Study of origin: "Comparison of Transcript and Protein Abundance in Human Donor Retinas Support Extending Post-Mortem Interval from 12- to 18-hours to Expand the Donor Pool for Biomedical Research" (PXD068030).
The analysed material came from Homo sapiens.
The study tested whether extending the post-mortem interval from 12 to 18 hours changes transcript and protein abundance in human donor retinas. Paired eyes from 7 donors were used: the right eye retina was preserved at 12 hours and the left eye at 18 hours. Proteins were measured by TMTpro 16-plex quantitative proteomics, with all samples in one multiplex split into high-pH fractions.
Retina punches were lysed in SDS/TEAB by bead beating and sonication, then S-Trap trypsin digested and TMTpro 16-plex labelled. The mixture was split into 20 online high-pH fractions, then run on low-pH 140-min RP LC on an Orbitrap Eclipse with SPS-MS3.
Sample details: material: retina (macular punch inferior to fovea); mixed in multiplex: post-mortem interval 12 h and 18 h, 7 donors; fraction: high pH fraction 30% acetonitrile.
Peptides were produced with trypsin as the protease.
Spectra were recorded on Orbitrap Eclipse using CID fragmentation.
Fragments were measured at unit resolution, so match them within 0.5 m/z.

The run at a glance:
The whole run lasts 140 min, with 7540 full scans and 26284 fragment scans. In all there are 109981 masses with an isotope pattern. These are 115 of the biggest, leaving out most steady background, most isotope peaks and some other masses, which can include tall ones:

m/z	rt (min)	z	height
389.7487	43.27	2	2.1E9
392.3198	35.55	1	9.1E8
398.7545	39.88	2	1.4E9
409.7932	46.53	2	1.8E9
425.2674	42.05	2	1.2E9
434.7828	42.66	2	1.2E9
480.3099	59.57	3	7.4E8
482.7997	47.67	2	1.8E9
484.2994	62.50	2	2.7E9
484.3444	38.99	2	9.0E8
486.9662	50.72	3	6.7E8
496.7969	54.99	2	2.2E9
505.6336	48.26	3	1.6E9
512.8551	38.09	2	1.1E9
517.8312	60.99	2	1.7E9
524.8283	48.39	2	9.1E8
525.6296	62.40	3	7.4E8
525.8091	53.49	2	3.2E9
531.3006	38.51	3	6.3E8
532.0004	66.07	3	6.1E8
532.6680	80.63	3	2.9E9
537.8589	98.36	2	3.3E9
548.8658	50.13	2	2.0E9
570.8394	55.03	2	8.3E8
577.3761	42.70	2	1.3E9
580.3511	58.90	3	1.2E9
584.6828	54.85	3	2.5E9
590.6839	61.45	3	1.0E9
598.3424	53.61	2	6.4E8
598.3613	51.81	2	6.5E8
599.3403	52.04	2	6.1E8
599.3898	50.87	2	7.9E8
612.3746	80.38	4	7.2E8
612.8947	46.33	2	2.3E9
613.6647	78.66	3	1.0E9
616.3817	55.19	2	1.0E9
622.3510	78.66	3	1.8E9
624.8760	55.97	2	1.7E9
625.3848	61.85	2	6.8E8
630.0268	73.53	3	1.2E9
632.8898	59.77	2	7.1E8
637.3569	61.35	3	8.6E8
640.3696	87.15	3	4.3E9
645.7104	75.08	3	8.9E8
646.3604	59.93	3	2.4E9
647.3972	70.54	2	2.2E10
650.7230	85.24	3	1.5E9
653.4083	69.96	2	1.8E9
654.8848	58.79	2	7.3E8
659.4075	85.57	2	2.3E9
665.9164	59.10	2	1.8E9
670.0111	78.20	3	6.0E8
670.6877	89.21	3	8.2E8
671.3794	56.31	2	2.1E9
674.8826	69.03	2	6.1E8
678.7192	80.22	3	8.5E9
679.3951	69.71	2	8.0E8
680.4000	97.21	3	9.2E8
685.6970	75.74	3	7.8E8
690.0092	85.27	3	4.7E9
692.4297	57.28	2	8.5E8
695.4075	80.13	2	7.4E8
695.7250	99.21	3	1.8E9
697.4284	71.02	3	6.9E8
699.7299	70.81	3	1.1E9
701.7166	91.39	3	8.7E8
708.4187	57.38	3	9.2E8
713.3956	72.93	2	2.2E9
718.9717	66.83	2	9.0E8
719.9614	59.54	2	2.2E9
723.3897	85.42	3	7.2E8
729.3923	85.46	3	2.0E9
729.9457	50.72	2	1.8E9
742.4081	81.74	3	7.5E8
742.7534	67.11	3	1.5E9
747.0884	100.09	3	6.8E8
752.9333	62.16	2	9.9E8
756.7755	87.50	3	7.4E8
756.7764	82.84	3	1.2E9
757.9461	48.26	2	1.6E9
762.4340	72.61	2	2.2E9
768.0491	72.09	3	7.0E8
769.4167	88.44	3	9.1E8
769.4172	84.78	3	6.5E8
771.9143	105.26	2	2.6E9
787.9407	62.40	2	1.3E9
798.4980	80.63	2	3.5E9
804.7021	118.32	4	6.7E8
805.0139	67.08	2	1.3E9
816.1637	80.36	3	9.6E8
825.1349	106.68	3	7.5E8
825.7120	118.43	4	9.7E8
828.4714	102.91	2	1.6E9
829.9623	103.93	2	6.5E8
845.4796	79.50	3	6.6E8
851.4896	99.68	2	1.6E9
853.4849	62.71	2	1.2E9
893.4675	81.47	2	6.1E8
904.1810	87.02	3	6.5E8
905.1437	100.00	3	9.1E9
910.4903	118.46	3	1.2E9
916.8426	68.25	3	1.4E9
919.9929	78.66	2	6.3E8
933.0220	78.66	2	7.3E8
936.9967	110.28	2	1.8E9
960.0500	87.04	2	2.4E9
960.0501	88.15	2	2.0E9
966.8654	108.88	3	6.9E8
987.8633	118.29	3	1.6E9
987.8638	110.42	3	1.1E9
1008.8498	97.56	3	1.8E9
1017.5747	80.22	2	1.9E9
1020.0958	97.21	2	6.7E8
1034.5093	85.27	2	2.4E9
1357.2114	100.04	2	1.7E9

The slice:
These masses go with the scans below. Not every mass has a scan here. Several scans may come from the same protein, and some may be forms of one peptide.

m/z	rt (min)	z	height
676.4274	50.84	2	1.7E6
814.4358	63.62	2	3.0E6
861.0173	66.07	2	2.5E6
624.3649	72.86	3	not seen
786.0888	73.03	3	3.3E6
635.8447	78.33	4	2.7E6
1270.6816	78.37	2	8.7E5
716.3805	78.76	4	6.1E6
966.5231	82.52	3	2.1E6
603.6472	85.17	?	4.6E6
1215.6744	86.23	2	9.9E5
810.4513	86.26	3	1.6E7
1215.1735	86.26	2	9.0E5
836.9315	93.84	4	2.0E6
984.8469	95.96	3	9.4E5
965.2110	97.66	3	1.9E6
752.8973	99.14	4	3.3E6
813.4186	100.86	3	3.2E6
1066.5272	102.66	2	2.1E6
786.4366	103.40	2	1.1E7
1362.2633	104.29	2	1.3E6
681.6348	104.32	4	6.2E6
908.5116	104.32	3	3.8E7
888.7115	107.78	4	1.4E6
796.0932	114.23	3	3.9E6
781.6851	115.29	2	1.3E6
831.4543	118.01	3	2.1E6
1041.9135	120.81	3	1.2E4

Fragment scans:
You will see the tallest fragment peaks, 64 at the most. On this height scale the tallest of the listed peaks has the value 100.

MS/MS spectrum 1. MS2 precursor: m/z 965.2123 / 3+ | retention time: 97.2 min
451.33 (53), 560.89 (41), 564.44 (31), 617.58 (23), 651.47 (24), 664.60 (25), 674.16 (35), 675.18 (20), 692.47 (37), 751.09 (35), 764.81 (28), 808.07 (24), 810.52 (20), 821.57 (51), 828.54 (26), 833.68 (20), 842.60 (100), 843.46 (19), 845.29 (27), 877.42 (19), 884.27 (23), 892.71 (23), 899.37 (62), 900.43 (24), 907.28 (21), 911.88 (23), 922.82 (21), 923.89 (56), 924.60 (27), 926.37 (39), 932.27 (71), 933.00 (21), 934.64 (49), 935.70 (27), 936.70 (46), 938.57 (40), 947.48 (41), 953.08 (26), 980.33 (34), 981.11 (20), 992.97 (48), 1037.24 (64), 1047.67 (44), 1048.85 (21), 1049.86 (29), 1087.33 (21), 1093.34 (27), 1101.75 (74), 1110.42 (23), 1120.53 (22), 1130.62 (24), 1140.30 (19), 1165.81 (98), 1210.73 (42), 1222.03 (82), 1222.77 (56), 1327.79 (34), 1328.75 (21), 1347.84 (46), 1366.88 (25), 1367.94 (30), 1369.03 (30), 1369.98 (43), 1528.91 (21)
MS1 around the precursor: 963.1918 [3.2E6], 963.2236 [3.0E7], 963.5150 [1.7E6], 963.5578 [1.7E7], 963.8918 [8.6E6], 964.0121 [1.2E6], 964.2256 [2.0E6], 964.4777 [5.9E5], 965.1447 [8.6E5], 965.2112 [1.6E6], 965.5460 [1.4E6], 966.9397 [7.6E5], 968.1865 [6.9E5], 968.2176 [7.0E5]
Ions assigned: 451.33 [y1+ +K[TMTpro]] | 564.44 [y2+ +I] | 692.47 [y3+ +Q] | 821.57 [y4+ +E] | 934.64 [y5+ +L] | 1047.67 [y6+ +L] | 1210.73 [y7+ +Y] | 1347.84 [y8+ +H] | 651.47 [b4+] | 877.42 [b6+ +PE] | 1120.53 [b8+ +NE] | 674.16 [b10++ +IL] | 842.60 [b13++ +TVH] | 923.89 [b14++ +Y] | 980.33 [b15++ +L] | 1037.24 [b16++ +L] | 1101.75 [b17++ +E] | 1222.03 [b19++ +QI] | 833.68 [b13-H2O++] | 1165.81 [y17++ or b18++] | 935.70 [y5+ M+1] | 1048.85 [y6+ M+1]
Matches:
  [TMTpro]-TTGSPENEILTVHYLLEQIK[TMTpro], very strong, 99%
Protein: Endoplasmic reticulum metallopeptidase 1 (ERMP1, Q7Z2K6)

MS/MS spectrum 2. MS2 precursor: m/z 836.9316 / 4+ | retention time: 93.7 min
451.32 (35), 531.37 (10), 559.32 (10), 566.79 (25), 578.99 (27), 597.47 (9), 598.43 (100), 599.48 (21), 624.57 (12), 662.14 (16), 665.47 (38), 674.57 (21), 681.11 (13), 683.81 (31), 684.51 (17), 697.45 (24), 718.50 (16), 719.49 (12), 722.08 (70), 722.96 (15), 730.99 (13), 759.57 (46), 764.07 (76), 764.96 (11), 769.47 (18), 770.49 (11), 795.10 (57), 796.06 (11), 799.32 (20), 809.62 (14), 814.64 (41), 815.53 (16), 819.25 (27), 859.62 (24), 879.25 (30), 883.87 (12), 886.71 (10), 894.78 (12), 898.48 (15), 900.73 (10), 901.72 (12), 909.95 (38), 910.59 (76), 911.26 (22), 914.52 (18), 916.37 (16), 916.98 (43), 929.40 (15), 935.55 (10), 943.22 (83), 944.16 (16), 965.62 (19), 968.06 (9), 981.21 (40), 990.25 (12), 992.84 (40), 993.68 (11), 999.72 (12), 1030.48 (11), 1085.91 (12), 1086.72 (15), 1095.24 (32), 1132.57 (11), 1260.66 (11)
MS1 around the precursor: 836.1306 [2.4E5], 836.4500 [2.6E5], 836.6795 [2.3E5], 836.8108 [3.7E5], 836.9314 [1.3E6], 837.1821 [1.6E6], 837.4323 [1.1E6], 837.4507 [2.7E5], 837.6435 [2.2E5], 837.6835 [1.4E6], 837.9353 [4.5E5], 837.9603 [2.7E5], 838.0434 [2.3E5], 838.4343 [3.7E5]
Ions assigned: 451.32 [y1+ +K[TMTpro]] | 598.43 [y2+ +F] | 697.45 [y3+ +V] | 578.99 [y7++] | 683.81 [y9++ +PL] | 764.07 [y10++ +C[Carbamidomethyl]] | 814.64 [y11++ +T] | 879.25 [y12++ +E] | 914.52 [y13++ +A] | 943.22 [y14++ +G] | 999.72 [y15++ +L] | 769.47 [b4+] | 898.48 [b5+ +E] | 1132.57 [b7+ +YA] | 795.10 [b12++] | 859.62 [b13++ +E] | 909.95 [b14++ +T] | 990.25 [b15++ +C[Carbamidomethyl]] | 1095.24 [b17++ +PL] | 981.21 [b15-H2O++] | 1260.66 [b8+ or b20++] | 599.48 [y2+ M+1] | 770.49 [b4+ M+1]
Matches:
  [TMTpro]-TEAYEYAQSLGAETC[Carbamidomethyl]PLPSFQVFK[TMTpro], very strong, 99%
Protein: Protein transport protein Sec16A (SEC16A, O15027)

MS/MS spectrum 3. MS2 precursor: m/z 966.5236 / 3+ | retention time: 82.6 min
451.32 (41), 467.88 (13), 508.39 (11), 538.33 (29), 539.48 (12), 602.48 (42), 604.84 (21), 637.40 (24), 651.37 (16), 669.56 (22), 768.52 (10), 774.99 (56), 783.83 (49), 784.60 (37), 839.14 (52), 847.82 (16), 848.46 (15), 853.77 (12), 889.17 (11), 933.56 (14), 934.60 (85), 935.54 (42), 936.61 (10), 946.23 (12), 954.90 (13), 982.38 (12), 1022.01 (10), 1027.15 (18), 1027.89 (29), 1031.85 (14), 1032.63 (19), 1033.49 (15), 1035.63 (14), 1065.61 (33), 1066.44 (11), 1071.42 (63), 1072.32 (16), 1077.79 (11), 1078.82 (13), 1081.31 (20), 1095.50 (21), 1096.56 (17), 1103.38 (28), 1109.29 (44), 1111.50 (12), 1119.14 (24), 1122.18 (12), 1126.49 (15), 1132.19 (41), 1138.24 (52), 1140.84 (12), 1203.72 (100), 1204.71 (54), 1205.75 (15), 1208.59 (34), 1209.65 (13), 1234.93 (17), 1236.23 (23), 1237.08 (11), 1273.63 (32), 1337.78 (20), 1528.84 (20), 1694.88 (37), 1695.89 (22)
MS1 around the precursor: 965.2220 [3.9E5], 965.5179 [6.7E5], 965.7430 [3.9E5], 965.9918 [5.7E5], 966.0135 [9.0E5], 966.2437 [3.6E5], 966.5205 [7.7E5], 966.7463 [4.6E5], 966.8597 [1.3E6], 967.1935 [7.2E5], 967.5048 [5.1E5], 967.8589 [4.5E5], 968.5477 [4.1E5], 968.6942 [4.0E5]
Ions assigned: 451.32 [y1+ +K[TMTpro]] | 637.40 [y2+ +W] | 934.60 [y5+ +PSL] | 467.88 [y5++] | 1035.63 [y6+ +T] | 1203.72 [y8+ +PA] | 602.48 [y8++] | 1095.50 [b7+] | 1208.59 [b8+ +L] | 604.84 [b8++] | 1337.78 [b9+ +E] | 783.83 [b11++ +QT] | 1694.88 [b12+ +Q] | 847.82 [b12++] | 774.99 [b11-H2O++] | 839.14 [b12-H2O++] | 1022.01 [b16-H2O++] | 1065.61 [b17-H2O++] | 1122.18 [b18-H2O++] | 982.38 [b6+ or b15++] | 935.54 [y5+ M+1] | 1096.56 [b7+ M+1] | 1204.71 [y8+ M+1] | 1209.65 [b8+ M+1] | 1695.89 [b12+ M+1]
Matches:
  [TMTpro]-IETSC[Carbamidomethyl]SLLEQTQPATPSLWK[TMTpro], strong, 90%
Protein: Nibrin (NBN, O60934)

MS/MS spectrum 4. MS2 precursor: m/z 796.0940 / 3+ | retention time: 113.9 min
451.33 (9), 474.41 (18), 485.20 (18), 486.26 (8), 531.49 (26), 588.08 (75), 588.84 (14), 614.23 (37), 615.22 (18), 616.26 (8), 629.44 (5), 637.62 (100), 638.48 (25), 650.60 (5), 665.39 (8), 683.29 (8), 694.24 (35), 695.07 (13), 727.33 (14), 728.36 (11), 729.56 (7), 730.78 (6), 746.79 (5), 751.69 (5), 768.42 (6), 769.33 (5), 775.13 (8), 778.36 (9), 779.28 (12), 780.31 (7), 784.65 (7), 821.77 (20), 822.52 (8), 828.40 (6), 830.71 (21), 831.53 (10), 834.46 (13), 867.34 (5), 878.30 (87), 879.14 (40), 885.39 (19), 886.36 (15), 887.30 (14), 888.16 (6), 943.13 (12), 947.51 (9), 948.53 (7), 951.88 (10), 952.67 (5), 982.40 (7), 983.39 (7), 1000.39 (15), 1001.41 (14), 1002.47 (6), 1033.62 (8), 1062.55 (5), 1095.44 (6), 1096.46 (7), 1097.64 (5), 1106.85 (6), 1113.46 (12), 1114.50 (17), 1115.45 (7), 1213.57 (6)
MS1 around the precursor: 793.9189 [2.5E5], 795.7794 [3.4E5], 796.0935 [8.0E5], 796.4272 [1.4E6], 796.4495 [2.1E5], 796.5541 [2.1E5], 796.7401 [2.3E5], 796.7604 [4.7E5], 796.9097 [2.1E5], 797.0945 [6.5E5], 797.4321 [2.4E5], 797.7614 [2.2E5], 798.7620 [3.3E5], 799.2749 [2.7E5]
Ions assigned: 485.20 [y3+ +YM[Oxidation]R] | 614.23 [y4+ +E] | 727.33 [y5+ +I] | 828.40 [y6+ +T] | 885.39 [y7+ +G] | 1000.39 [y8+ +D] | 1113.46 [y9+ +L] | 834.46 [b5+] | 947.51 [b6+ +L] | 474.41 [b6++] | 588.08 [b8++ +NL] | 637.62 [b9++ +V] | 694.24 [b10++ +L] | 830.71 [b13++ +DGT] | 867.34 [y7-H2O+] | 982.40 [y8-H2O+] | 983.39 [y8-NH3+] | 1096.46 [y9-NH3+] | 878.30 [b14-H2O++] | 486.26 [y3+ M+1] | 615.22 [y4+ M+1]
Matches:
  [TMTpro]-GFDPLLNLVLDGTIEYM[Oxidation]R, strong, 90%
Protein: U6 snRNA-associated Sm-like protein LSm7 (LSM7, Q9UK45)

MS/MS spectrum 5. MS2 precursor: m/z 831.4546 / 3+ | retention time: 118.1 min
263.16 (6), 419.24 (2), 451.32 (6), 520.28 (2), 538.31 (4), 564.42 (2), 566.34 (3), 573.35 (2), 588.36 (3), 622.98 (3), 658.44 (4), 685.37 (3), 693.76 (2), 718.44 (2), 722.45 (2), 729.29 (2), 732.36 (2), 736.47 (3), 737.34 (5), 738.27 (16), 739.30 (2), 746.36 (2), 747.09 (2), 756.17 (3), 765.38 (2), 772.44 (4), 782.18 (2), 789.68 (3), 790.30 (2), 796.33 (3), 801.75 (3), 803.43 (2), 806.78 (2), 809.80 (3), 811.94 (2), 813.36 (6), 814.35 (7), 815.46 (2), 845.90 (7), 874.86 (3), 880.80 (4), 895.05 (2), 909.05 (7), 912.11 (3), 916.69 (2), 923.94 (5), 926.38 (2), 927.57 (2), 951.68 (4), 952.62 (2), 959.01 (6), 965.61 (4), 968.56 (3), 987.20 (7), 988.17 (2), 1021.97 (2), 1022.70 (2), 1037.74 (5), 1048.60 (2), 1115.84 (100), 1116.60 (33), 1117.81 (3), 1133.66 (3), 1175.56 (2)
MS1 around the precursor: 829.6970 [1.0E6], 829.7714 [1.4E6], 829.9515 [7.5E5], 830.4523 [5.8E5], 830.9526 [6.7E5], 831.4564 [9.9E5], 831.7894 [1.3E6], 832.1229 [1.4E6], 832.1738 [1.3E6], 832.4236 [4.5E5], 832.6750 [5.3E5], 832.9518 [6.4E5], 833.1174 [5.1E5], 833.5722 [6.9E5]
Ions assigned: 263.16 [y2+ +PF] | 419.24 [y3+ +R] | 1115.84 [b20++]
Matches:
  [TMTpro]-GWGVSVVVGVAASGEEIATRPF, weak, 60%
Protein: Alcohol dehydrogenase class-3 (ADH5, P11766), if the peptide is right

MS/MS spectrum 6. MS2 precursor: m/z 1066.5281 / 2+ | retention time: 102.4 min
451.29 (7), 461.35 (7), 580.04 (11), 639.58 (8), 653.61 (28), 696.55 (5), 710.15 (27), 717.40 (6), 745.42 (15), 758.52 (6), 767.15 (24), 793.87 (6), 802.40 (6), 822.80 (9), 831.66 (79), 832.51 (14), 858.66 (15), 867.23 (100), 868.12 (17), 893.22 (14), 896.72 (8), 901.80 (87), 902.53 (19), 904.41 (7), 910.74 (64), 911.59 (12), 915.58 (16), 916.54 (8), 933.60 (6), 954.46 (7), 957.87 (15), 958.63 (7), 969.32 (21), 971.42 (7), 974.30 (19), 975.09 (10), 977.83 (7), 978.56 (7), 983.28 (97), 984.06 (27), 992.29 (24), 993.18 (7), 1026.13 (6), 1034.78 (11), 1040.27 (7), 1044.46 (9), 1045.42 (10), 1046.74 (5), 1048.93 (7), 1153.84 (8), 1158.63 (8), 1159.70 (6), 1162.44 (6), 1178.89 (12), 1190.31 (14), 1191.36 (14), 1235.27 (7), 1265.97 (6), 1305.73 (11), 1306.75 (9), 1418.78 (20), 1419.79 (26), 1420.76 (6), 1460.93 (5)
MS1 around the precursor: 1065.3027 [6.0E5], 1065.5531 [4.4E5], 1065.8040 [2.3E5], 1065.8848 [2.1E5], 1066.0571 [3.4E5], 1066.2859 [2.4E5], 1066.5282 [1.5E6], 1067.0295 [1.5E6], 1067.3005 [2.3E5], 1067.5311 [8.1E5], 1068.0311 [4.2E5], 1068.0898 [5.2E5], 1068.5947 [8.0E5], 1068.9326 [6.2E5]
Ions assigned: 974.30 [y8+] | 461.35 [b2+ +[TMTpro]-GV] | 745.42 [b4+ +FH] | 802.40 [b5+ +G] | 915.58 [b6+ +I] | 1044.46 [b7+ +E] | 1158.63 [b8+ +N] | 1305.73 [b9+ +F] | 653.61 [b9++] | 1418.78 [b10+ +I] | 710.15 [b10++] | 767.15 [b11++ +N] | 831.66 [b12++ +E] | 867.23 [b13++ +A] | 910.74 [b14++ +S] | 992.29 [b15++ +Y] | 717.40 [a4+] | 916.54 [b6+ M+1] | 1159.70 [b8+ M+1] | 1306.75 [b9+ M+1]
Matches:
  [TMTpro]-GVFHGIENFINEASYM, very strong, 99%
Protein: Glutamate dehydrogenase 1, mitochondrial (GLUD1, P00367) (or a close relative)

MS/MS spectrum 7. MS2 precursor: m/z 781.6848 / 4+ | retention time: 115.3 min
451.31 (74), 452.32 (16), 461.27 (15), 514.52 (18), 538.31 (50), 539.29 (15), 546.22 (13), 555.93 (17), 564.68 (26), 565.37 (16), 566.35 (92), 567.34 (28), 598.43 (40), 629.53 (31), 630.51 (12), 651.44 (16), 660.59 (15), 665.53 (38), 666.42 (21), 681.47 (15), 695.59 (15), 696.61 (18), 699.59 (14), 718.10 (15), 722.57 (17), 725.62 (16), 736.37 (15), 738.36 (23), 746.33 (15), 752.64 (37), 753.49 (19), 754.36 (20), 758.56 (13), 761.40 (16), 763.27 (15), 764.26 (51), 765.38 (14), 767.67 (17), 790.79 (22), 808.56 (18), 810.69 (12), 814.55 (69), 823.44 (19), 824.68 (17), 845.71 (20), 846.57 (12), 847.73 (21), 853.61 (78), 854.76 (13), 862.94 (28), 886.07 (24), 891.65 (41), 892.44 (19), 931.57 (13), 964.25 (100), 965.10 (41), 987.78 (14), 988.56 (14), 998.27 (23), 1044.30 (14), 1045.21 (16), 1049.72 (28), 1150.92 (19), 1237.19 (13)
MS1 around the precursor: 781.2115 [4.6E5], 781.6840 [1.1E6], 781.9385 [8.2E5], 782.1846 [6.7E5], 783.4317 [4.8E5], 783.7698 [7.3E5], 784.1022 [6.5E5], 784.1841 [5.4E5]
Ions assigned: 451.31 [y1+ +K[TMTpro]] | 566.35 [y2+ +D] | 665.53 [y3+ +V] | 736.37 [y4+ +A] | 823.44 [y5+ +S] | 660.59 [y10++] | 718.10 [y11++ +N[Deamidated]] | 461.27 [b2+ +[TMTpro]-GV] | 845.71 [b13++] | 931.57 [b15++ +N[Deamidated]G] | 452.32 [y1+ M+1] | 567.34 [y2+ M+1] | 666.42 [y3+ M+1]
Matches:
  [TMTpro]-GVPQIEVTFDIDAN[Deamidated]GILNVSAVDK[TMTpro], moderate, 80%
Protein: Heat shock cognate 71 kDa protein (HSPA8, P11142), if the peptide is right

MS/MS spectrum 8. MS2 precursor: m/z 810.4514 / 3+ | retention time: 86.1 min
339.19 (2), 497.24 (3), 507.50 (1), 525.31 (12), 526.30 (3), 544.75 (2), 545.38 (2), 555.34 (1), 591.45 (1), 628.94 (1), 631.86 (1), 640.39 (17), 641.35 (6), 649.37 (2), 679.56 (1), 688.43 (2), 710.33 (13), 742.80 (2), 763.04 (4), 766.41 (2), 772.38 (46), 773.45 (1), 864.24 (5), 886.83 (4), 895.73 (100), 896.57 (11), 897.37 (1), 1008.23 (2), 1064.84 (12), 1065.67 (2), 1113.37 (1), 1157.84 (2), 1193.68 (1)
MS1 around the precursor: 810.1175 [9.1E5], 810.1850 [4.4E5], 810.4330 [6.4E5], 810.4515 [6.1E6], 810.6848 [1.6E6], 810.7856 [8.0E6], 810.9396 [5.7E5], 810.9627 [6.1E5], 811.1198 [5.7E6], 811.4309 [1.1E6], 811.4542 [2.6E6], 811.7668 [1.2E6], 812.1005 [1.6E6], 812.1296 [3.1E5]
Ions assigned: 640.39 [y5+] | 710.33 [y9++] | 895.73 [b10++] | 1064.84 [b13++ +PQL] | 1157.84 [b14++ +W] | 772.38 [b14+++] | 525.31 [y4-H2O+] | 641.35 [y5+ M+1]
Matches:
  [TMTpro]-YEVQGEVFTK[TMTpro]PQLWP, strong, 90%
Protein: C-reactive protein (CRP, P02741)

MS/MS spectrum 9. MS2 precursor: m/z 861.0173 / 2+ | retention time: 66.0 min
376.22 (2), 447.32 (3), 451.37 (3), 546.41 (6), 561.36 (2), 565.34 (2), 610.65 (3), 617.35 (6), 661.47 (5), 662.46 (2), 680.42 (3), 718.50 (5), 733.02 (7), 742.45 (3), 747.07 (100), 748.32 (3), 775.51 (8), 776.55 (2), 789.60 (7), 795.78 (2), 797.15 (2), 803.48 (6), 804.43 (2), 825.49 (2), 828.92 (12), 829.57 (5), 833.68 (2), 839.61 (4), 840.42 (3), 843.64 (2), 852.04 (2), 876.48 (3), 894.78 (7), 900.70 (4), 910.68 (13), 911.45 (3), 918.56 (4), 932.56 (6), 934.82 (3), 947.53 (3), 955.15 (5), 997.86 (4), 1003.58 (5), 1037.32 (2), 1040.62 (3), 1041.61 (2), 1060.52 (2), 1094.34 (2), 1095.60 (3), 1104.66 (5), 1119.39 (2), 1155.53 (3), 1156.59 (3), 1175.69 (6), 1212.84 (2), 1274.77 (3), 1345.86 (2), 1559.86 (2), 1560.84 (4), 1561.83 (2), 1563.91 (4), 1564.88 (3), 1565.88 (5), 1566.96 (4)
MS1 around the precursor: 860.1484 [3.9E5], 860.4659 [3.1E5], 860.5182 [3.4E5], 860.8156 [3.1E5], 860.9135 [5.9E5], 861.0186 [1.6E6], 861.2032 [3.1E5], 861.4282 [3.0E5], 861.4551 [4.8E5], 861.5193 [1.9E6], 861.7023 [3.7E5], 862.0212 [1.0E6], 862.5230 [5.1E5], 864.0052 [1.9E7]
Ions assigned: 661.47 [y3+ +K[TMTpro]PL] | 718.50 [y4+ +G] | 789.60 [y5+ +A] | 918.56 [y6+ +E] | 1104.66 [y7+ +W] | 1175.69 [y8+ +A] | 1274.77 [y9+ +V] | 1345.86 [y10+ +A] | 376.22 [b1+ +[TMTpro]-A] | 447.32 [b2+ +A] | 546.41 [b3+ +V] | 617.35 [b4+ +A] | 803.48 [b5+ +W] | 932.56 [b6+ +E] | 1003.58 [b7+ +A] | 1060.52 [b8+ +G] | 747.07 [b9++ +K[TMTpro]] | 775.51 [a5+] | 852.04 [p-H2O++] | 662.46 [y3+ M+1] | 804.43 [b5+ M+1]
Matches:
  [TMTpro]-AAVAWEAGK[TMTpro]PL, very strong, 99%
Protein: Alcohol dehydrogenase class-3 (ADH5, P11766)

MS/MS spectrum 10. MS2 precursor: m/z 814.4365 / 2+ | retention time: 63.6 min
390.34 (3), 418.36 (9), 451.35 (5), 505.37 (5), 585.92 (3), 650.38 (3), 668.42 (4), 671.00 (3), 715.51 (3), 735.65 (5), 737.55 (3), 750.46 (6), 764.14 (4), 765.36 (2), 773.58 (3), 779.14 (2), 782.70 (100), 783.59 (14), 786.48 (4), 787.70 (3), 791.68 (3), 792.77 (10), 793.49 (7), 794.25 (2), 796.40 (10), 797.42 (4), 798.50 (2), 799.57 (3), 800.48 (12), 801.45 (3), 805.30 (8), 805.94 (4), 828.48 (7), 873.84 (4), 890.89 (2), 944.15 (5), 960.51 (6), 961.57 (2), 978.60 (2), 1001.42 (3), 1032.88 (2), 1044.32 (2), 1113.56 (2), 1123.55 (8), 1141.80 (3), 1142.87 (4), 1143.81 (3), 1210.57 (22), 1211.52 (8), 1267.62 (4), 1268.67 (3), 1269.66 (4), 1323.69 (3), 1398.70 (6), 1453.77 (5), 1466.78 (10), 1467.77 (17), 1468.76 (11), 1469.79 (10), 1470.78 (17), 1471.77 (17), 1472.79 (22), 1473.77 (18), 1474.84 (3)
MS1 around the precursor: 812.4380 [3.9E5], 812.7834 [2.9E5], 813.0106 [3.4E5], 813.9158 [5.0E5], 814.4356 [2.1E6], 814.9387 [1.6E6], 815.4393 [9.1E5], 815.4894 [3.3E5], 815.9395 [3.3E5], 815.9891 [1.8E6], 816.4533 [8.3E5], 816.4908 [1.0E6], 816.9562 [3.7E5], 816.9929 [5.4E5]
Ions assigned: 800.48 [y8+] | 960.51 [y9+ +C[Carbamidomethyl]] | 1123.55 [y10+ +Y] | 1210.57 [y11+ +S] | 418.36 [b1+ +[TMTpro]-L] | 505.37 [b2+ +S] | 668.42 [b3+ +Y] | 828.48 [b4+ +C[Carbamidomethyl]] | 1113.56 [b7+ +PGM] | 1269.66 [b9+ +GV] | 1453.77 [b11+ +AL] | 650.38 [b3-H2O+] | 390.34 [a1+] | 805.30 [p-H2O++] | 801.45 [y8+ M+1] | 961.57 [y9+ M+1] | 1211.52 [y11+ M+1]
Matches:
  [TMTpro]-LSYC[Carbamidomethyl]PGMGVALR, very strong, 99%
Protein: Sodium/potassium-transporting ATPase subunit alpha-1 (ATP1A1, P05023) (or a close relative)

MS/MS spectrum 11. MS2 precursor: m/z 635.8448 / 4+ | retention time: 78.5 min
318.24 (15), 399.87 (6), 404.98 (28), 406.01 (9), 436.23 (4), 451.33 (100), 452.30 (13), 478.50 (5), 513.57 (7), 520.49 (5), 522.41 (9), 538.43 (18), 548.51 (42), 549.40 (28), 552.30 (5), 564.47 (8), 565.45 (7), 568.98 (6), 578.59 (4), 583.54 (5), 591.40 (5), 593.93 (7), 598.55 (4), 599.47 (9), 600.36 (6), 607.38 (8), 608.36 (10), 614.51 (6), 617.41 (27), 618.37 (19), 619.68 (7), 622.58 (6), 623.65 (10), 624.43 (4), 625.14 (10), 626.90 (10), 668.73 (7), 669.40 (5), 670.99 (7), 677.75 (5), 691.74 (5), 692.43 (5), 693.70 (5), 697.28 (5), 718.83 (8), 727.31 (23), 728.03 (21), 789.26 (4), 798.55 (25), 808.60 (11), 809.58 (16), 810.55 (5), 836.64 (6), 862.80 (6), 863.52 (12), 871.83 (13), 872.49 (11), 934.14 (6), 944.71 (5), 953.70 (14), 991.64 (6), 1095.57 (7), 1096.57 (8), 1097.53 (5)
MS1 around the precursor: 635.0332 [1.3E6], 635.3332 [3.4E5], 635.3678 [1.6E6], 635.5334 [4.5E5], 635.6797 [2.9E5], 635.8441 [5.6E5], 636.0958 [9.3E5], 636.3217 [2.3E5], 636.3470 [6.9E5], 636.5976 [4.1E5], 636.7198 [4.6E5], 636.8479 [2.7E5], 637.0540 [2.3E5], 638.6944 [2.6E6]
Ions assigned: 451.33 [y1+ +K[TMTpro]] | 538.43 [y2+ +S] | 318.24 [y3++ +P] | 798.55 [y4+ +Y] | 863.52 [b6+] | 871.83 [b13++] | 953.70 [b14++ +Y] | 520.49 [y2-H2O+] | 617.41 [y3-H2O+] | 452.30 [y1+ M+1]
Matches:
  [TMTpro]-GIDASDYQTVQIFYPSK[TMTpro], strong, 90%
Protein: Prolyl endopeptidase (PREP, P48147)

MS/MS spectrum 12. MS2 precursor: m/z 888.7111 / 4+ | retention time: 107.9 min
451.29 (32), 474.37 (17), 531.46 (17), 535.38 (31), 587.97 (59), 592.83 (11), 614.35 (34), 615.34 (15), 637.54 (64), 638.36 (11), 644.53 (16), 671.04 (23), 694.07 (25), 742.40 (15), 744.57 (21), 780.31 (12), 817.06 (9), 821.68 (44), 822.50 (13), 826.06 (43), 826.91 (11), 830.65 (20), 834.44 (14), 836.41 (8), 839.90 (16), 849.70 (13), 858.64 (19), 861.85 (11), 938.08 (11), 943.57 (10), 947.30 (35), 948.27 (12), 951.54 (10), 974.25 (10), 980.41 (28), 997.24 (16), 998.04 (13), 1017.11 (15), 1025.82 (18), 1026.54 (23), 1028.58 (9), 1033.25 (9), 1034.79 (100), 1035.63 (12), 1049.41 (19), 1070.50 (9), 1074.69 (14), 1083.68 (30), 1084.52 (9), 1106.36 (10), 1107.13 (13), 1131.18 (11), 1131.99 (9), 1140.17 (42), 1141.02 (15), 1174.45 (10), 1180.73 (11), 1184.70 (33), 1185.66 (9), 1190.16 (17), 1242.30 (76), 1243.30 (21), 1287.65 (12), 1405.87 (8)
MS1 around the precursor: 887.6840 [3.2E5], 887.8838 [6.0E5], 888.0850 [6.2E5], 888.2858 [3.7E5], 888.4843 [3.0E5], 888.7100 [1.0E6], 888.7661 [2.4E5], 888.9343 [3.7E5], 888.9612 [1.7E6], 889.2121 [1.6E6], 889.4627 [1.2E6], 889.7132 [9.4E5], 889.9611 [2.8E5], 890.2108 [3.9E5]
Against scan 4, the neutral mass is about 1165.56 Da heavier. Recurring here: scan 4's b5+, b8++, b9++ and b13++.
Ions assigned: 451.29 [y1+ +K[TMTpro]] | 614.35 [y2+ +Y] | 742.40 [y3+ +Q] | 535.38 [y6++ +PDD] | 592.83 [y7++ +D] | 671.04 [y8++ +R] | 744.57 [y9++ +M[Oxidation]] | 826.06 [y10++ +Y] | 1025.82 [y14++] | 1083.68 [y15++ +D] | 1140.17 [y16++ +L] | 834.44 [b5+] | 587.97 [b8++ +LNL] | 637.54 [b9++ +V] | 780.31 [b12++ +LDG] | 830.65 [b13++ +T] | 951.54 [b15++ +IE] | 1033.25 [b16++ +Y] | 1242.30 [b19++ +M[Oxidation]RD] | 1405.87 [b22++ +PDD] | 821.68 [b13-H2O++] | 947.30 [y12++ or b6+] | 1184.70 [b18++ or y7+] | 615.34 [y2+ M+1]
Matches:
  [TMTpro]-GFDPLLNLVLDGTIEYM[Oxidation]RDPDDQYK[TMTpro], very strong, 99%
Protein: U6 snRNA-associated Sm-like protein LSm7 (LSM7, Q9UK45)

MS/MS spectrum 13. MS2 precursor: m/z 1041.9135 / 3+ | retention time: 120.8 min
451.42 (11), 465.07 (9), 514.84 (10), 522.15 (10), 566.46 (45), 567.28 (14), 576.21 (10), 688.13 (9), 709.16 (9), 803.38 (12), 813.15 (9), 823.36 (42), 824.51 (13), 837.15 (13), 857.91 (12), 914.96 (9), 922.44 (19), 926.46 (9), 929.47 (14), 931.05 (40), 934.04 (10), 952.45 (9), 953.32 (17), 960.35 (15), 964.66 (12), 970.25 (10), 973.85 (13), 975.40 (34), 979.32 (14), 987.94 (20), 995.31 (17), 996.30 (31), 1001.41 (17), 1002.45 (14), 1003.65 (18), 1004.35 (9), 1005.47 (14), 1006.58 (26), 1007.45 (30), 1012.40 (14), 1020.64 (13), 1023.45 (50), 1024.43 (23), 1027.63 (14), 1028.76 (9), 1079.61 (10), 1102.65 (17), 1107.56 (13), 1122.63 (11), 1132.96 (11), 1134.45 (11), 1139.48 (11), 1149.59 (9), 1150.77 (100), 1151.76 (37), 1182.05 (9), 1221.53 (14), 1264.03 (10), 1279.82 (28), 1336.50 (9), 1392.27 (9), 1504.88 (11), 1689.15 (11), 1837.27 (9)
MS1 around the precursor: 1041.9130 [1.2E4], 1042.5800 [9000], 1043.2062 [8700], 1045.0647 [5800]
Ions assigned: 451.42 [y1+ +K[TMTpro]] | 566.46 [y2+ +D] | 823.36 [y5+ +SAV] | 922.44 [y6+ +V] | 1149.59 [y8+ +LN] | 1504.88 [y12+] | 1027.63 [b7+] | 931.05 [b15++] | 987.94 [b16++ +I] | 1150.77 [b19++ +LNV] | 1336.50 [b23++] | 567.28 [y2+ M+1] | 824.51 [y5+ M+1] | 1028.76 [b7+ M+1]
Matches:
  [TMTpro]-GVPQIEVTFDIDANGILNVSAVDK[TMTpro] with an M+1 precursor, moderate, 80%
Protein: Heat shock cognate 71 kDa protein (HSPA8, P11142), if the peptide is right

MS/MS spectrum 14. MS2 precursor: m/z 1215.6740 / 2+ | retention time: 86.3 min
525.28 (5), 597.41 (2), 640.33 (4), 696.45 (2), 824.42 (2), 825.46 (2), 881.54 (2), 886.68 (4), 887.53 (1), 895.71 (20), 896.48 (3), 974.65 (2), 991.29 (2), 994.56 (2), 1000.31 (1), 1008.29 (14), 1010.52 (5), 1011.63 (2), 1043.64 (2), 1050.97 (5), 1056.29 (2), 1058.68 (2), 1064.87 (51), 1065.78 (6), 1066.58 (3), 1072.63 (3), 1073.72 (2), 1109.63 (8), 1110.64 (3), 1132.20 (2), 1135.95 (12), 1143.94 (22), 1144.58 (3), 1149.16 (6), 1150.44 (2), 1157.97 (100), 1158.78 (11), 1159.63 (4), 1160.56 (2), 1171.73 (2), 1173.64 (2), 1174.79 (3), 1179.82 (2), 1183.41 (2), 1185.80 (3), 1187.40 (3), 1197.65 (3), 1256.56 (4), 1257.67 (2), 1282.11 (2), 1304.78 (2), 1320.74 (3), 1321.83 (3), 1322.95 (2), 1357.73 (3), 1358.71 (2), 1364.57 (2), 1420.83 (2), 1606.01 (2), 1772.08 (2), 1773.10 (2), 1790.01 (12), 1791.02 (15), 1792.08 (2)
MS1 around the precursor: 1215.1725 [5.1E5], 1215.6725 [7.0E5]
Ions assigned: 640.33 [y5+] | 1072.63 [y6+ +K[TMTpro]] | 1173.64 [y7+ +T] | 1320.74 [y8+ +F] | 696.45 [b3+ +[TMTpro]-YEV] | 824.42 [b4+ +Q] | 881.54 [b5+ +G] | 1010.52 [b6+ +E] | 1109.63 [b7+ +V] | 1256.56 [b8+ +F] | 1357.73 [b9+ +T] | 1790.01 [b10+ +K[TMTpro]] | 895.71 [b10++] | 1008.29 [b12++ +PQ] | 1064.87 [b13++ +L] | 1157.97 [b14++ +W] | 525.28 [y4-H2O+] | 1772.08 [b10-H2O+] | 1011.63 [b6+ M+1] | 1073.72 [y6+ M+1] | 1110.64 [b7+ M+1] | 1257.67 [b8+ M+1] | 1321.83 [y8+ M+1] | 1358.71 [b9+ M+1] | 1773.10 [b10-H2O+ M+1] | 1791.02 [b10+ M+1]
Matches:
  [TMTpro]-YEVQGEVFTK[TMTpro]PQLWP with an M+1 precursor, very strong, 99%
Protein: C-reactive protein (CRP, P02741)

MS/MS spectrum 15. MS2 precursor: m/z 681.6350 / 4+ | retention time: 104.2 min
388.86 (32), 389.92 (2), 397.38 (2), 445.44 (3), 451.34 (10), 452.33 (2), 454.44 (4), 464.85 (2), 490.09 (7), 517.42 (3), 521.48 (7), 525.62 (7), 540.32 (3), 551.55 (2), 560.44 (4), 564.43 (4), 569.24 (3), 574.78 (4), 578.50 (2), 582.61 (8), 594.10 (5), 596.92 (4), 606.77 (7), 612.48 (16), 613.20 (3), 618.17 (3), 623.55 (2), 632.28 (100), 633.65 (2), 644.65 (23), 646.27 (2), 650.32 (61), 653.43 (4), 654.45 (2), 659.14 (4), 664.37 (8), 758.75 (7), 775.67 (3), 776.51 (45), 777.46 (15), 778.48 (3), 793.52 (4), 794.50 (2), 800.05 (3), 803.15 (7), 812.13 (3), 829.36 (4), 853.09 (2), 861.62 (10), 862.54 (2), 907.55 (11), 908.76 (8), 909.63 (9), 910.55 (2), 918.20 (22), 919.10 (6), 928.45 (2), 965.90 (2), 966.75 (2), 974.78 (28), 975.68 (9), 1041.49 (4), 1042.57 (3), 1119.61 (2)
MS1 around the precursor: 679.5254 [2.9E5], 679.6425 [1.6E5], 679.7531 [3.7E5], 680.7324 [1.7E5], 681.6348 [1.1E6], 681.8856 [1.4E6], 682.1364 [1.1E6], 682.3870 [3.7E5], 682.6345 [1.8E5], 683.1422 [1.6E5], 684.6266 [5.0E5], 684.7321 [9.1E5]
Ions assigned: 451.34 [y1+ +K[TMTpro]] | 564.43 [y2+ +L] | 776.51 [y4+ +PD] | 388.86 [y4++] | 653.43 [y9++] | 517.42 [b2+ +[TMTpro]-IV] | 664.37 [b3+ +F] | 793.52 [b4+ +E] | 907.55 [b5+ +N] | 1119.61 [b7+ +PD] | 861.62 [b13++] | 918.20 [b14++ +L] | 974.78 [b15++ +I] | 644.65 [y9-H2O++] | 452.33 [y1+ M+1] | 777.46 [y4+ M+1] | 794.50 [b4+ M+1]
Matches:
  [TMTpro]-IVFENPDPSDGFVLIPDLK[TMTpro], very strong, 99%
Protein: m7GpppX diphosphatase (DCPS, Q96C86)

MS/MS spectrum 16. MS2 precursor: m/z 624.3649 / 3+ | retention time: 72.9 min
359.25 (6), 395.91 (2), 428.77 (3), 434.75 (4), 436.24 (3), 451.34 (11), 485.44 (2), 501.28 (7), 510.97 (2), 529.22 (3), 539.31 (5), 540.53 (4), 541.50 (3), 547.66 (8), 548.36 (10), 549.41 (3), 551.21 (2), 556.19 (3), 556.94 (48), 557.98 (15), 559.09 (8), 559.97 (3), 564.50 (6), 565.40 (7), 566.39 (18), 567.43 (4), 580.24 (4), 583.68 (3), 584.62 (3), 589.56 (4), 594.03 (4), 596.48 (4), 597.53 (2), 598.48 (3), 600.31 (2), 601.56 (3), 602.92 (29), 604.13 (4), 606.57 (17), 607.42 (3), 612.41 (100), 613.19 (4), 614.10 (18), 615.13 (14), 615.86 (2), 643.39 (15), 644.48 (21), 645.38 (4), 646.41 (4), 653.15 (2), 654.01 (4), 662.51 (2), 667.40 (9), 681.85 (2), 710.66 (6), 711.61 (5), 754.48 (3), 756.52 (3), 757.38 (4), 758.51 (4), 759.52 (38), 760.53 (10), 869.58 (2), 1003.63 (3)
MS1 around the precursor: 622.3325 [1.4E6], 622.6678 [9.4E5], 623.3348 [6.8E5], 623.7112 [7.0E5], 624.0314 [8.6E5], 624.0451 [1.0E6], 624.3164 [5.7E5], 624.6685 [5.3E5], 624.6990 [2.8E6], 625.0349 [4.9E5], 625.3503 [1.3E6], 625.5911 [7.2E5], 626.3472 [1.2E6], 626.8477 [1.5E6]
Ions assigned: 451.34 [y1+ +K[TMTpro]] | 566.39 [y2+ +N[Deamidated]] | 667.40 [y3+ +T] | 754.48 [y4+ +S] | 556.94 [y7++ +PFN] | 646.41 [b3+ +[TMTpro]-IVE] | 759.52 [b4+ +I] | 1003.63 [b6+ +PF] | 602.92 [b8++ +NS] | 644.48 [b9-H2O++] | 548.36 [y2-H2O+ or y7-NH3++] | 567.43 [y2+ M+1] | 760.53 [b4+ M+1]
Matches:
  [TMTpro]-IVEIPFNSTN[Deamidated]K[TMTpro], strong, 95%
Protein: Sodium/potassium-transporting ATPase subunit alpha-1 (ATP1A1, P05023)

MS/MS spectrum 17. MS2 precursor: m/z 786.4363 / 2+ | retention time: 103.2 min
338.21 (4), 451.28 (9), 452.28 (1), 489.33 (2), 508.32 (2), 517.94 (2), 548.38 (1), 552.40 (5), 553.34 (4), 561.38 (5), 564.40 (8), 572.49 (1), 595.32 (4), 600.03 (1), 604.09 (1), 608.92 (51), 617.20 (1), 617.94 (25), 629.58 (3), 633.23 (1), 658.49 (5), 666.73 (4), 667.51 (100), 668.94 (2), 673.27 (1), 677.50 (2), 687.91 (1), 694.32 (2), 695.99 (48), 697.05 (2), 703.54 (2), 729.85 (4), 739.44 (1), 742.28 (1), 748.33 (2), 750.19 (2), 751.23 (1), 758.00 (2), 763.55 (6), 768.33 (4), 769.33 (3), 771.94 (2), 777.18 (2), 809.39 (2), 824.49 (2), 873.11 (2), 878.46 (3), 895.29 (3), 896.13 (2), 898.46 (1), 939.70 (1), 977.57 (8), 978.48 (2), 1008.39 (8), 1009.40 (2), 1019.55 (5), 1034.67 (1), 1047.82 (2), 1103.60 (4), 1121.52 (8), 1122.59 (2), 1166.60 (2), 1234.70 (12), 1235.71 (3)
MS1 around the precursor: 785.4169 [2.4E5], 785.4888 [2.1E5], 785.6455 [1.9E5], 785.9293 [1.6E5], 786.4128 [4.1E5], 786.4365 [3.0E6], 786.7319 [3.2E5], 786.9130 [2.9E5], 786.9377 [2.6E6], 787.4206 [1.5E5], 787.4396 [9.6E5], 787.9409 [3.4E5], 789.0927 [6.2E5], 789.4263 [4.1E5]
Ions assigned: 338.21 [y3+ +VGY] | 451.28 [y4+ +I] | 595.32 [y6+ +GS] | 694.32 [y7+ +V] | 809.39 [y8+ +D] | 1019.55 [y10+ +PL] | 553.34 [b2+ +[TMTpro]-TF] | 763.55 [b4+ +PL] | 878.46 [b5+ +D] | 977.57 [b6+ +V] | 1121.52 [b8+ +GS] | 1234.70 [b9+ +I] | 1103.60 [b8-H2O+] | 452.28 [y4+ M+1] | 978.48 [b6+ M+1] | 1122.59 [b8+ M+1] | 1235.71 [b9+ M+1]
Matches:
  [TMTpro]-TFPLDVGSIVGY, strong, 90%
Protein: Prolyl endopeptidase (PREP, P48147)

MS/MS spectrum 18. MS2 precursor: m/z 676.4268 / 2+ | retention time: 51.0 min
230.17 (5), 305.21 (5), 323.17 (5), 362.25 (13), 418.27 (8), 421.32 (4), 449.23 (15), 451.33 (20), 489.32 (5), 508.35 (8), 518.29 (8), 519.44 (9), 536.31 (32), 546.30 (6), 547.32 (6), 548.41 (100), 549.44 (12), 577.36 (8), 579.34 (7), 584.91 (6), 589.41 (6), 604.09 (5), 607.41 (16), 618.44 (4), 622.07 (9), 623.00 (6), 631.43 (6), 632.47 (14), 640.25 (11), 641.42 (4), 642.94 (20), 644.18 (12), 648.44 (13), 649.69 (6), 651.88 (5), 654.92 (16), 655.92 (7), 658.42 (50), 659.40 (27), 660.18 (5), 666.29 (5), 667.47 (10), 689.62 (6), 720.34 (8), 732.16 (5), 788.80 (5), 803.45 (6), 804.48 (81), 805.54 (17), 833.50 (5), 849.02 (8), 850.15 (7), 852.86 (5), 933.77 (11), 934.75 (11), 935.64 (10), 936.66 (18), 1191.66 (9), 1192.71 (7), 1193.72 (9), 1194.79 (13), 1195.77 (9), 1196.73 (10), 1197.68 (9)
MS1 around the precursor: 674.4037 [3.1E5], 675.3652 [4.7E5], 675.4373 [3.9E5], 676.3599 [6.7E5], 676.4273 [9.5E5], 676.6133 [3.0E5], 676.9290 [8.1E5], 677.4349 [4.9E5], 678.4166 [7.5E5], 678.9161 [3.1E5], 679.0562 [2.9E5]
Ions assigned: 451.33 [y1+ +K[TMTpro]] | 548.41 [y2+ +P] | 720.34 [y4+ +GD] | 833.50 [y5+ +L] | 519.44 [b2+ +[TMTpro]-TL] | 632.47 [b3+ +L] | 689.62 [b4+ +G] | 804.48 [b5+ +D] | 667.47 [p-H2O++] | 549.44 [y2+ M+1] | 805.54 [b5+ M+1]
Matches:
  [TMTpro]-TLLGDPK[TMTpro], strong, 90%
Protein: Glutathione hydrolase 1 proenzyme (GGT1, P19440) (or a close relative)

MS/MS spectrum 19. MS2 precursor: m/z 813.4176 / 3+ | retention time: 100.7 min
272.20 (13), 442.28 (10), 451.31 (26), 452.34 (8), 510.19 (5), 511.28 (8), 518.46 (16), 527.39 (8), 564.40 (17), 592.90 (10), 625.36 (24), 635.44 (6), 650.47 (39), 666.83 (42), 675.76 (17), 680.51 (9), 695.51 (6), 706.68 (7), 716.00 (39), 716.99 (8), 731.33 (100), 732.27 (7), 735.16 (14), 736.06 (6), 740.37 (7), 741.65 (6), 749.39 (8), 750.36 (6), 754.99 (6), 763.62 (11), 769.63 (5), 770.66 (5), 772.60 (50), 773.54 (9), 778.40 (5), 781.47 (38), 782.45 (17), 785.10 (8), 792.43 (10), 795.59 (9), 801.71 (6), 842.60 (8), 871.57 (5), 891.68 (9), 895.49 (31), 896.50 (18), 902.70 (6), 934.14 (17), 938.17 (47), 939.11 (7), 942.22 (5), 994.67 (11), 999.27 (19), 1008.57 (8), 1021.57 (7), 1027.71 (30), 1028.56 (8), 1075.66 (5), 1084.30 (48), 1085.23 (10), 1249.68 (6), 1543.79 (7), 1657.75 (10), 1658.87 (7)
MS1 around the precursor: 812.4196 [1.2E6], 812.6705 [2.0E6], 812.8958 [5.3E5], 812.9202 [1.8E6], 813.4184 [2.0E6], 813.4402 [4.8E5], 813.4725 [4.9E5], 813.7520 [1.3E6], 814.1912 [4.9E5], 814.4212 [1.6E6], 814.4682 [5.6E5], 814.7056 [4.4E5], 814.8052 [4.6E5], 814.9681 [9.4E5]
Ions assigned: 272.20 [y2+ +PR] | 442.28 [y4+ +GL] | 781.47 [y7+ +PEL] | 895.49 [y8+ +N] | 1008.57 [y9+ +L] | 592.90 [b8++] | 650.47 [b9++ +D] | 716.00 [b10++ +M] | 1543.79 [b11+ +L] | 772.60 [b11++] | 1657.75 [b12+ +N] | 999.27 [b15++ +PEL] | 1027.71 [b16++ +G] | 1084.30 [b17++ +L] | 763.62 [b11-H2O++ or y7-H2O+] | 782.45 [y7+ M+1] | 896.50 [y8+ M+1] | 1658.87 [b12+ M+1]
Matches:
  [TMTpro]-AADIQSYMDMLNPELGLPR, strong, 90%
Protein: Espin (ESPN, B1AK53)

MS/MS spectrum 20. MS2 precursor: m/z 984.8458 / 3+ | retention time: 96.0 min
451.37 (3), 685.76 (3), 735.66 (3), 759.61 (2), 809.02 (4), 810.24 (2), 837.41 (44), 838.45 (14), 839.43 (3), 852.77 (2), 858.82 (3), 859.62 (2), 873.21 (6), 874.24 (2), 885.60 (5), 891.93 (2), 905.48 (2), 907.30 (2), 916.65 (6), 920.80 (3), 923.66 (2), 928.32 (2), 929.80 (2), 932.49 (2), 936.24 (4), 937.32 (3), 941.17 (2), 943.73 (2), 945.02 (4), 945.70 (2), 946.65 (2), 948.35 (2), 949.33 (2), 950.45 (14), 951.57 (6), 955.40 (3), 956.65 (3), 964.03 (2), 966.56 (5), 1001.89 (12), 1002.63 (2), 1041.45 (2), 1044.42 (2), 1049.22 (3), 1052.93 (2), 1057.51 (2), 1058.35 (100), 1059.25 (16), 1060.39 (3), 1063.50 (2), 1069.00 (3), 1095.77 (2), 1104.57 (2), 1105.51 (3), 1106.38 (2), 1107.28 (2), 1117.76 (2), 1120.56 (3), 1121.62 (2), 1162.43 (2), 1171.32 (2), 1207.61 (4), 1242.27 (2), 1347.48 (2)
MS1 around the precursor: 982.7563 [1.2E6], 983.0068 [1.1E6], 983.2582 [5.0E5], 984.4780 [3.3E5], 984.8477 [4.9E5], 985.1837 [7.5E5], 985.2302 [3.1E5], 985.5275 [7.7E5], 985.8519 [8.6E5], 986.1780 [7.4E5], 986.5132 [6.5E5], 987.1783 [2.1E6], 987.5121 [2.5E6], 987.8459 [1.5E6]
Ions assigned: 837.41 [y7+] | 950.45 [y8+ +I] | 1063.50 [y9+ +I] | 1120.56 [y10+ +G] | 955.40 [y17++] | 943.73 [b6+] | 809.02 [b12++] | 873.21 [b13++ +Q] | 916.65 [b14++ +S] | 945.02 [b15++ +G] | 1001.89 [b16++ +I] | 1058.35 [b17++ +I] | 838.45 [y7+ M+1] | 951.57 [y8+ M+1] | 1121.62 [y10+ M+1]
Matches:
  [TMTpro]-HPFASVVAQEVFQSGIIPSDTDFR with an M+1 precursor, strong, 90%
Protein: Endoplasmic reticulum metallopeptidase 1 (ERMP1, Q7Z2K6)

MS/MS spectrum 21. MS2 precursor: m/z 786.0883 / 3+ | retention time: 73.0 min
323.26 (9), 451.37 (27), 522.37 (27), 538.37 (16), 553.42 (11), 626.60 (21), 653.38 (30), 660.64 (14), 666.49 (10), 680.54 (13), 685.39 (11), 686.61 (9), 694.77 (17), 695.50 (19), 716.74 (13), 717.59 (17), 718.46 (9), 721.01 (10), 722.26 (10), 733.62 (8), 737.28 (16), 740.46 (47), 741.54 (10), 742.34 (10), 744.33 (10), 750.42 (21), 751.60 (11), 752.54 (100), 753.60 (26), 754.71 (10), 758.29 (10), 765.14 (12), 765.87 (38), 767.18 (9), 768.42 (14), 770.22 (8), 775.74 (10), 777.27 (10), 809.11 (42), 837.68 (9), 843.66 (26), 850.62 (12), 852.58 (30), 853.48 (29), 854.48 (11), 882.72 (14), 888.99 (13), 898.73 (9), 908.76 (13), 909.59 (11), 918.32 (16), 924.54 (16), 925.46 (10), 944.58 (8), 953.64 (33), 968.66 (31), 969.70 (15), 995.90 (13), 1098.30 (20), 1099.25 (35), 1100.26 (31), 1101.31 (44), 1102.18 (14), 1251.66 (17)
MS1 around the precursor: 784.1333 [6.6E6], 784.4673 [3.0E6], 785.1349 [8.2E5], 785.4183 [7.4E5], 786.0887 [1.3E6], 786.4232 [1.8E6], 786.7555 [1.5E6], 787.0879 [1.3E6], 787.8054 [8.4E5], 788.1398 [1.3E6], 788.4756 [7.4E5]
Ions assigned: 451.37 [y1+ +K[TMTpro]] | 522.37 [y2+ +A] | 653.38 [y3+ +M] | 740.46 [y4+ +S] | 853.48 [y5+ +L] | 968.66 [y6+ +D] | 680.54 [b3+ +[TMTpro]-DLF] | 850.62 [b5+ +GL] | 1251.66 [b9+] | 626.60 [b9++] | 694.77 [b10++ +H] | 752.54 [b11++ +D] | 809.11 [b12++ +L] | 852.58 [b13++ +S] | 953.64 [b15++ +MA] | 944.58 [b15-H2O++] | 741.54 [y4+ M+1] | 854.48 [y5+ M+1] | 969.70 [y6+ M+1]
Matches:
  [TMTpro]-DLFGLASNEHDLSMAK[TMTpro], very strong, 99%
Protein: DCC-interacting protein 13-beta (APPL2, Q8NEU8)

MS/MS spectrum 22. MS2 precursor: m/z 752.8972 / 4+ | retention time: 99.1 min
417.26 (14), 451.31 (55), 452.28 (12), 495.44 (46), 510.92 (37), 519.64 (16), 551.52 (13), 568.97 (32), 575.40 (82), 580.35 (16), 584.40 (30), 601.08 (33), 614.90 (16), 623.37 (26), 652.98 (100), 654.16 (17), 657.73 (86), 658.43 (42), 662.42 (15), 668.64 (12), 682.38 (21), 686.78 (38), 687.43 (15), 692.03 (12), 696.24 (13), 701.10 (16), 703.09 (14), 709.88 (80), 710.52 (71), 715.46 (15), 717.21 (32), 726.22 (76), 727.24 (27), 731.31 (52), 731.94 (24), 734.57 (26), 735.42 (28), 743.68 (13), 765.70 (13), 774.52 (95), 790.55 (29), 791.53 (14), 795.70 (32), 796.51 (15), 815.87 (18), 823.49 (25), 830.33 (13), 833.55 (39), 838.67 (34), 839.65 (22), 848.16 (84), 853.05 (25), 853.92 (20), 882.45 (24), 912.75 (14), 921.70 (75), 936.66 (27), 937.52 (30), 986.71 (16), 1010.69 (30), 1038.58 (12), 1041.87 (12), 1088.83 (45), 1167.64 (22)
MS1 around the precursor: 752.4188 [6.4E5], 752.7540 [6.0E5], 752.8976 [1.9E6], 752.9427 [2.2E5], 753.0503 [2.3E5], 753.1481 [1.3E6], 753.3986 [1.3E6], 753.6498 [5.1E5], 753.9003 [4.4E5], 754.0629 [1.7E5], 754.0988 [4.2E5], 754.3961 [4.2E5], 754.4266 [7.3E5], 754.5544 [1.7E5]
Ions assigned: 451.31 [y1+ +K[TMTpro]] | 833.55 [y5+] | 417.26 [y5++] | 495.44 [y6++ +R] | 568.97 [y7++ +F] | 652.98 [y9++ +PA] | 709.88 [y10++ +N] | 774.52 [y11++ +E] | 848.16 [y12++ +F] | 921.70 [y13++ +F] | 614.90 [y13+++] | 662.42 [b3+ +[TMTpro]-DIE] | 790.55 [b4+ +Q] | 937.52 [b5+ +F] | 1038.58 [b6+ +T] | 1167.64 [b7+ +E] | 853.05 [b11++] | 1010.69 [b14++ +PAF] | 1088.83 [b15++ +R] | 452.28 [y1+ M+1] | 791.53 [b4+ M+1]
Matches:
  [TMTpro]-DIEQFTEFFENPAFRPDGLK[TMTpro], very strong, 99%
Protein: Elongator complex protein 3 (ELP3, Q9H9T3)

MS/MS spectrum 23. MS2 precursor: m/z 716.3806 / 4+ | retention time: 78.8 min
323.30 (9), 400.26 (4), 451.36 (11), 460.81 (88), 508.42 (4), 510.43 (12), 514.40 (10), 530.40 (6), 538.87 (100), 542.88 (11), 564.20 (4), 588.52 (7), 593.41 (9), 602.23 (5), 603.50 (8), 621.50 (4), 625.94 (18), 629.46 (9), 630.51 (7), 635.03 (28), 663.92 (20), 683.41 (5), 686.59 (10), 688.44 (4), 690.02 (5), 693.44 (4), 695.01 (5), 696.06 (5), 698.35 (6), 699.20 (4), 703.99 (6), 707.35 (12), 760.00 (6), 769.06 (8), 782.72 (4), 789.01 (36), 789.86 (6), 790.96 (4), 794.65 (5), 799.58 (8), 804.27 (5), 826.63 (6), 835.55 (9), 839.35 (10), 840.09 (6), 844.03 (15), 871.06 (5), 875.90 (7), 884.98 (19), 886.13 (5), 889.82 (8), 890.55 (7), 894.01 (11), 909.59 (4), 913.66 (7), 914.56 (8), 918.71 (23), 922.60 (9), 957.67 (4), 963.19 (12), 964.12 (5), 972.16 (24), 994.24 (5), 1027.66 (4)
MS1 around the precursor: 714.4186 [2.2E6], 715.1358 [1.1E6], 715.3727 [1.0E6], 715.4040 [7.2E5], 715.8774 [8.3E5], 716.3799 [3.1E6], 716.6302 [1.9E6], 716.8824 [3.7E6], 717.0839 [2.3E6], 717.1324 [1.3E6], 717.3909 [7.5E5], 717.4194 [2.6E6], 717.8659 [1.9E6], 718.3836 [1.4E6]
Ions assigned: 451.36 [y1+ +K[TMTpro]] | 508.42 [y2+ +G] | 323.30 [y3++ +H] | 460.81 [y5++ +FQ] | 510.43 [y6++ +V] | 538.87 [y7++ +G] | 663.92 [y9++ +C[Trioxidation]V] | 707.35 [y10++ +S] | 789.01 [y11++ +Y] | 839.35 [y12++ +T] | 918.71 [y14++ +GT] | 530.40 [b3+ +[TMTpro]-GPA] | 629.46 [b4+ +V] | 686.59 [b5+ +G] | 799.58 [b6+ +I] | 914.56 [b7+ +D] | 1027.66 [b8+ +L] | 769.06 [b13++] | 894.01 [b15++ +C[Trioxidation]V] | 922.60 [b16++ +G] | 972.16 [b17++ +V] | 635.03 [b11-H2O++] | 835.55 [b14-H2O++] | 884.98 [b15-H2O++] | 963.19 [b17-H2O++]
Matches:
  [TMTpro]-GPAVGIDLGTTYSC[Trioxidation]VGVFQHGK[TMTpro], strong, 90%
Protein: Heat shock cognate 71 kDa protein (HSPA8, P11142)

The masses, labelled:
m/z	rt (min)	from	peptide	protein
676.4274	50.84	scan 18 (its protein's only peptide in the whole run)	[TMTpro]-TLLGDPK[TMTpro]	GGT1 (or a close relative) (rests on one peptide)
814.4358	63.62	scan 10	[TMTpro]-LSYC[Carbamidomethyl]PGMGVALR	ATP1A1 (or a close relative)
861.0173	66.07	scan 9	[TMTpro]-AAVAWEAGK[TMTpro]PL	ADH5
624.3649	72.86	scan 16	[TMTpro]-IVEIPFNSTN[Deamidated]K[TMTpro]	ATP1A1
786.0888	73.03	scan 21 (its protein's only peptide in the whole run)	[TMTpro]-DLFGLASNEHDLSMAK[TMTpro]	APPL2 (rests on one peptide)
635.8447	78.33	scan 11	[TMTpro]-GIDASDYQTVQIFYPSK[TMTpro]	PREP
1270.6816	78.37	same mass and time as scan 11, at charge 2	[TMTpro]-GIDASDYQTVQIFYPSK[TMTpro]	PREP
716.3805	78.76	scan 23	[TMTpro]-GPAVGIDLGTTYSC[Trioxidation]VGVFQHGK[TMTpro]	HSPA8
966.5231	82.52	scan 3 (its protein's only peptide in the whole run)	[TMTpro]-IETSC[Carbamidomethyl]SLLEQTQPATPSLWK[TMTpro]	NBN (rests on one peptide)
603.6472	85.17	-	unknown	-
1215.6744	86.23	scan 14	[TMTpro]-YEVQGEVFTK[TMTpro]PQLWP with an M+1 precursor	CRP
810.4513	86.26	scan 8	[TMTpro]-YEVQGEVFTK[TMTpro]PQLWP	CRP
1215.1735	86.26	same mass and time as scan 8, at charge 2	[TMTpro]-YEVQGEVFTK[TMTpro]PQLWP	CRP
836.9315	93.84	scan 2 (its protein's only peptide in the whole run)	[TMTpro]-TEAYEYAQSLGAETC[Carbamidomethyl]PLPSFQVFK[TMTpro]	SEC16A (rests on one peptide)
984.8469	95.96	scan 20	[TMTpro]-HPFASVVAQEVFQSGIIPSDTDFR with an M+1 precursor	ERMP1
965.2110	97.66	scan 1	[TMTpro]-TTGSPENEILTVHYLLEQIK[TMTpro]	ERMP1
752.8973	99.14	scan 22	[TMTpro]-DIEQFTEFFENPAFRPDGLK[TMTpro]	ELP3
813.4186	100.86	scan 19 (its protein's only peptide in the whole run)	[TMTpro]-AADIQSYMDMLNPELGLPR	ESPN (rests on one peptide)
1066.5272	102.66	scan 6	[TMTpro]-GVFHGIENFINEASYM	GLUD1 (or a close relative)
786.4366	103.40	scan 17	[TMTpro]-TFPLDVGSIVGY	PREP
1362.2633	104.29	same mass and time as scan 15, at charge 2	[TMTpro]-IVFENPDPSDGFVLIPDLK[TMTpro]	DCPS
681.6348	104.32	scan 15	[TMTpro]-IVFENPDPSDGFVLIPDLK[TMTpro]	DCPS
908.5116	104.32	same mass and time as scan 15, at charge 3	[TMTpro]-IVFENPDPSDGFVLIPDLK[TMTpro]	DCPS
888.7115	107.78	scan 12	[TMTpro]-GFDPLLNLVLDGTIEYM[Oxidation]RDPDDQYK[TMTpro]	LSM7
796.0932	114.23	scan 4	[TMTpro]-GFDPLLNLVLDGTIEYM[Oxidation]R	LSM7
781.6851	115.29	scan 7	[TMTpro]-GVPQIEVTFDIDAN[Deamidated]GILNVSAVDK[TMTpro] (uncertain)	HSPA8, if the peptide is right
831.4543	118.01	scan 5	[TMTpro]-GWGVSVVVGVAASGEEIATRPF (uncertain)	ADH5, if the peptide is right
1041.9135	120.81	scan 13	[TMTpro]-GVPQIEVTFDIDANGILNVSAVDK[TMTpro] with an M+1 precursor (uncertain)	HSPA8, if the peptide is right

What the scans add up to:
- Scans 1 and 20: 2 peptides of Endoplasmic reticulum metallopeptidase 1 (ERMP1, Q7Z2K6). These scans cover residues 126-145 and 308-331 of its 904 residues.
- Scans 4 and 12: 2 peptides of U6 snRNA-associated Sm-like protein LSm7 (LSM7, Q9UK45). These scans cover residues 39-63 of its 103 residues.
- Scans 10 and 16: 2 peptides of Sodium/potassium-transporting ATPase subunit alpha-1 (ATP1A1, P05023). These scans cover residues 477-487 and 968-979 of its 1023 residues. 1 of the peptides could also come from a close relative.
- Scans 11 and 17: 2 peptides of Prolyl endopeptidase (PREP, P48147). These scans cover residues 374-385 and 429-445 of its 710 residues.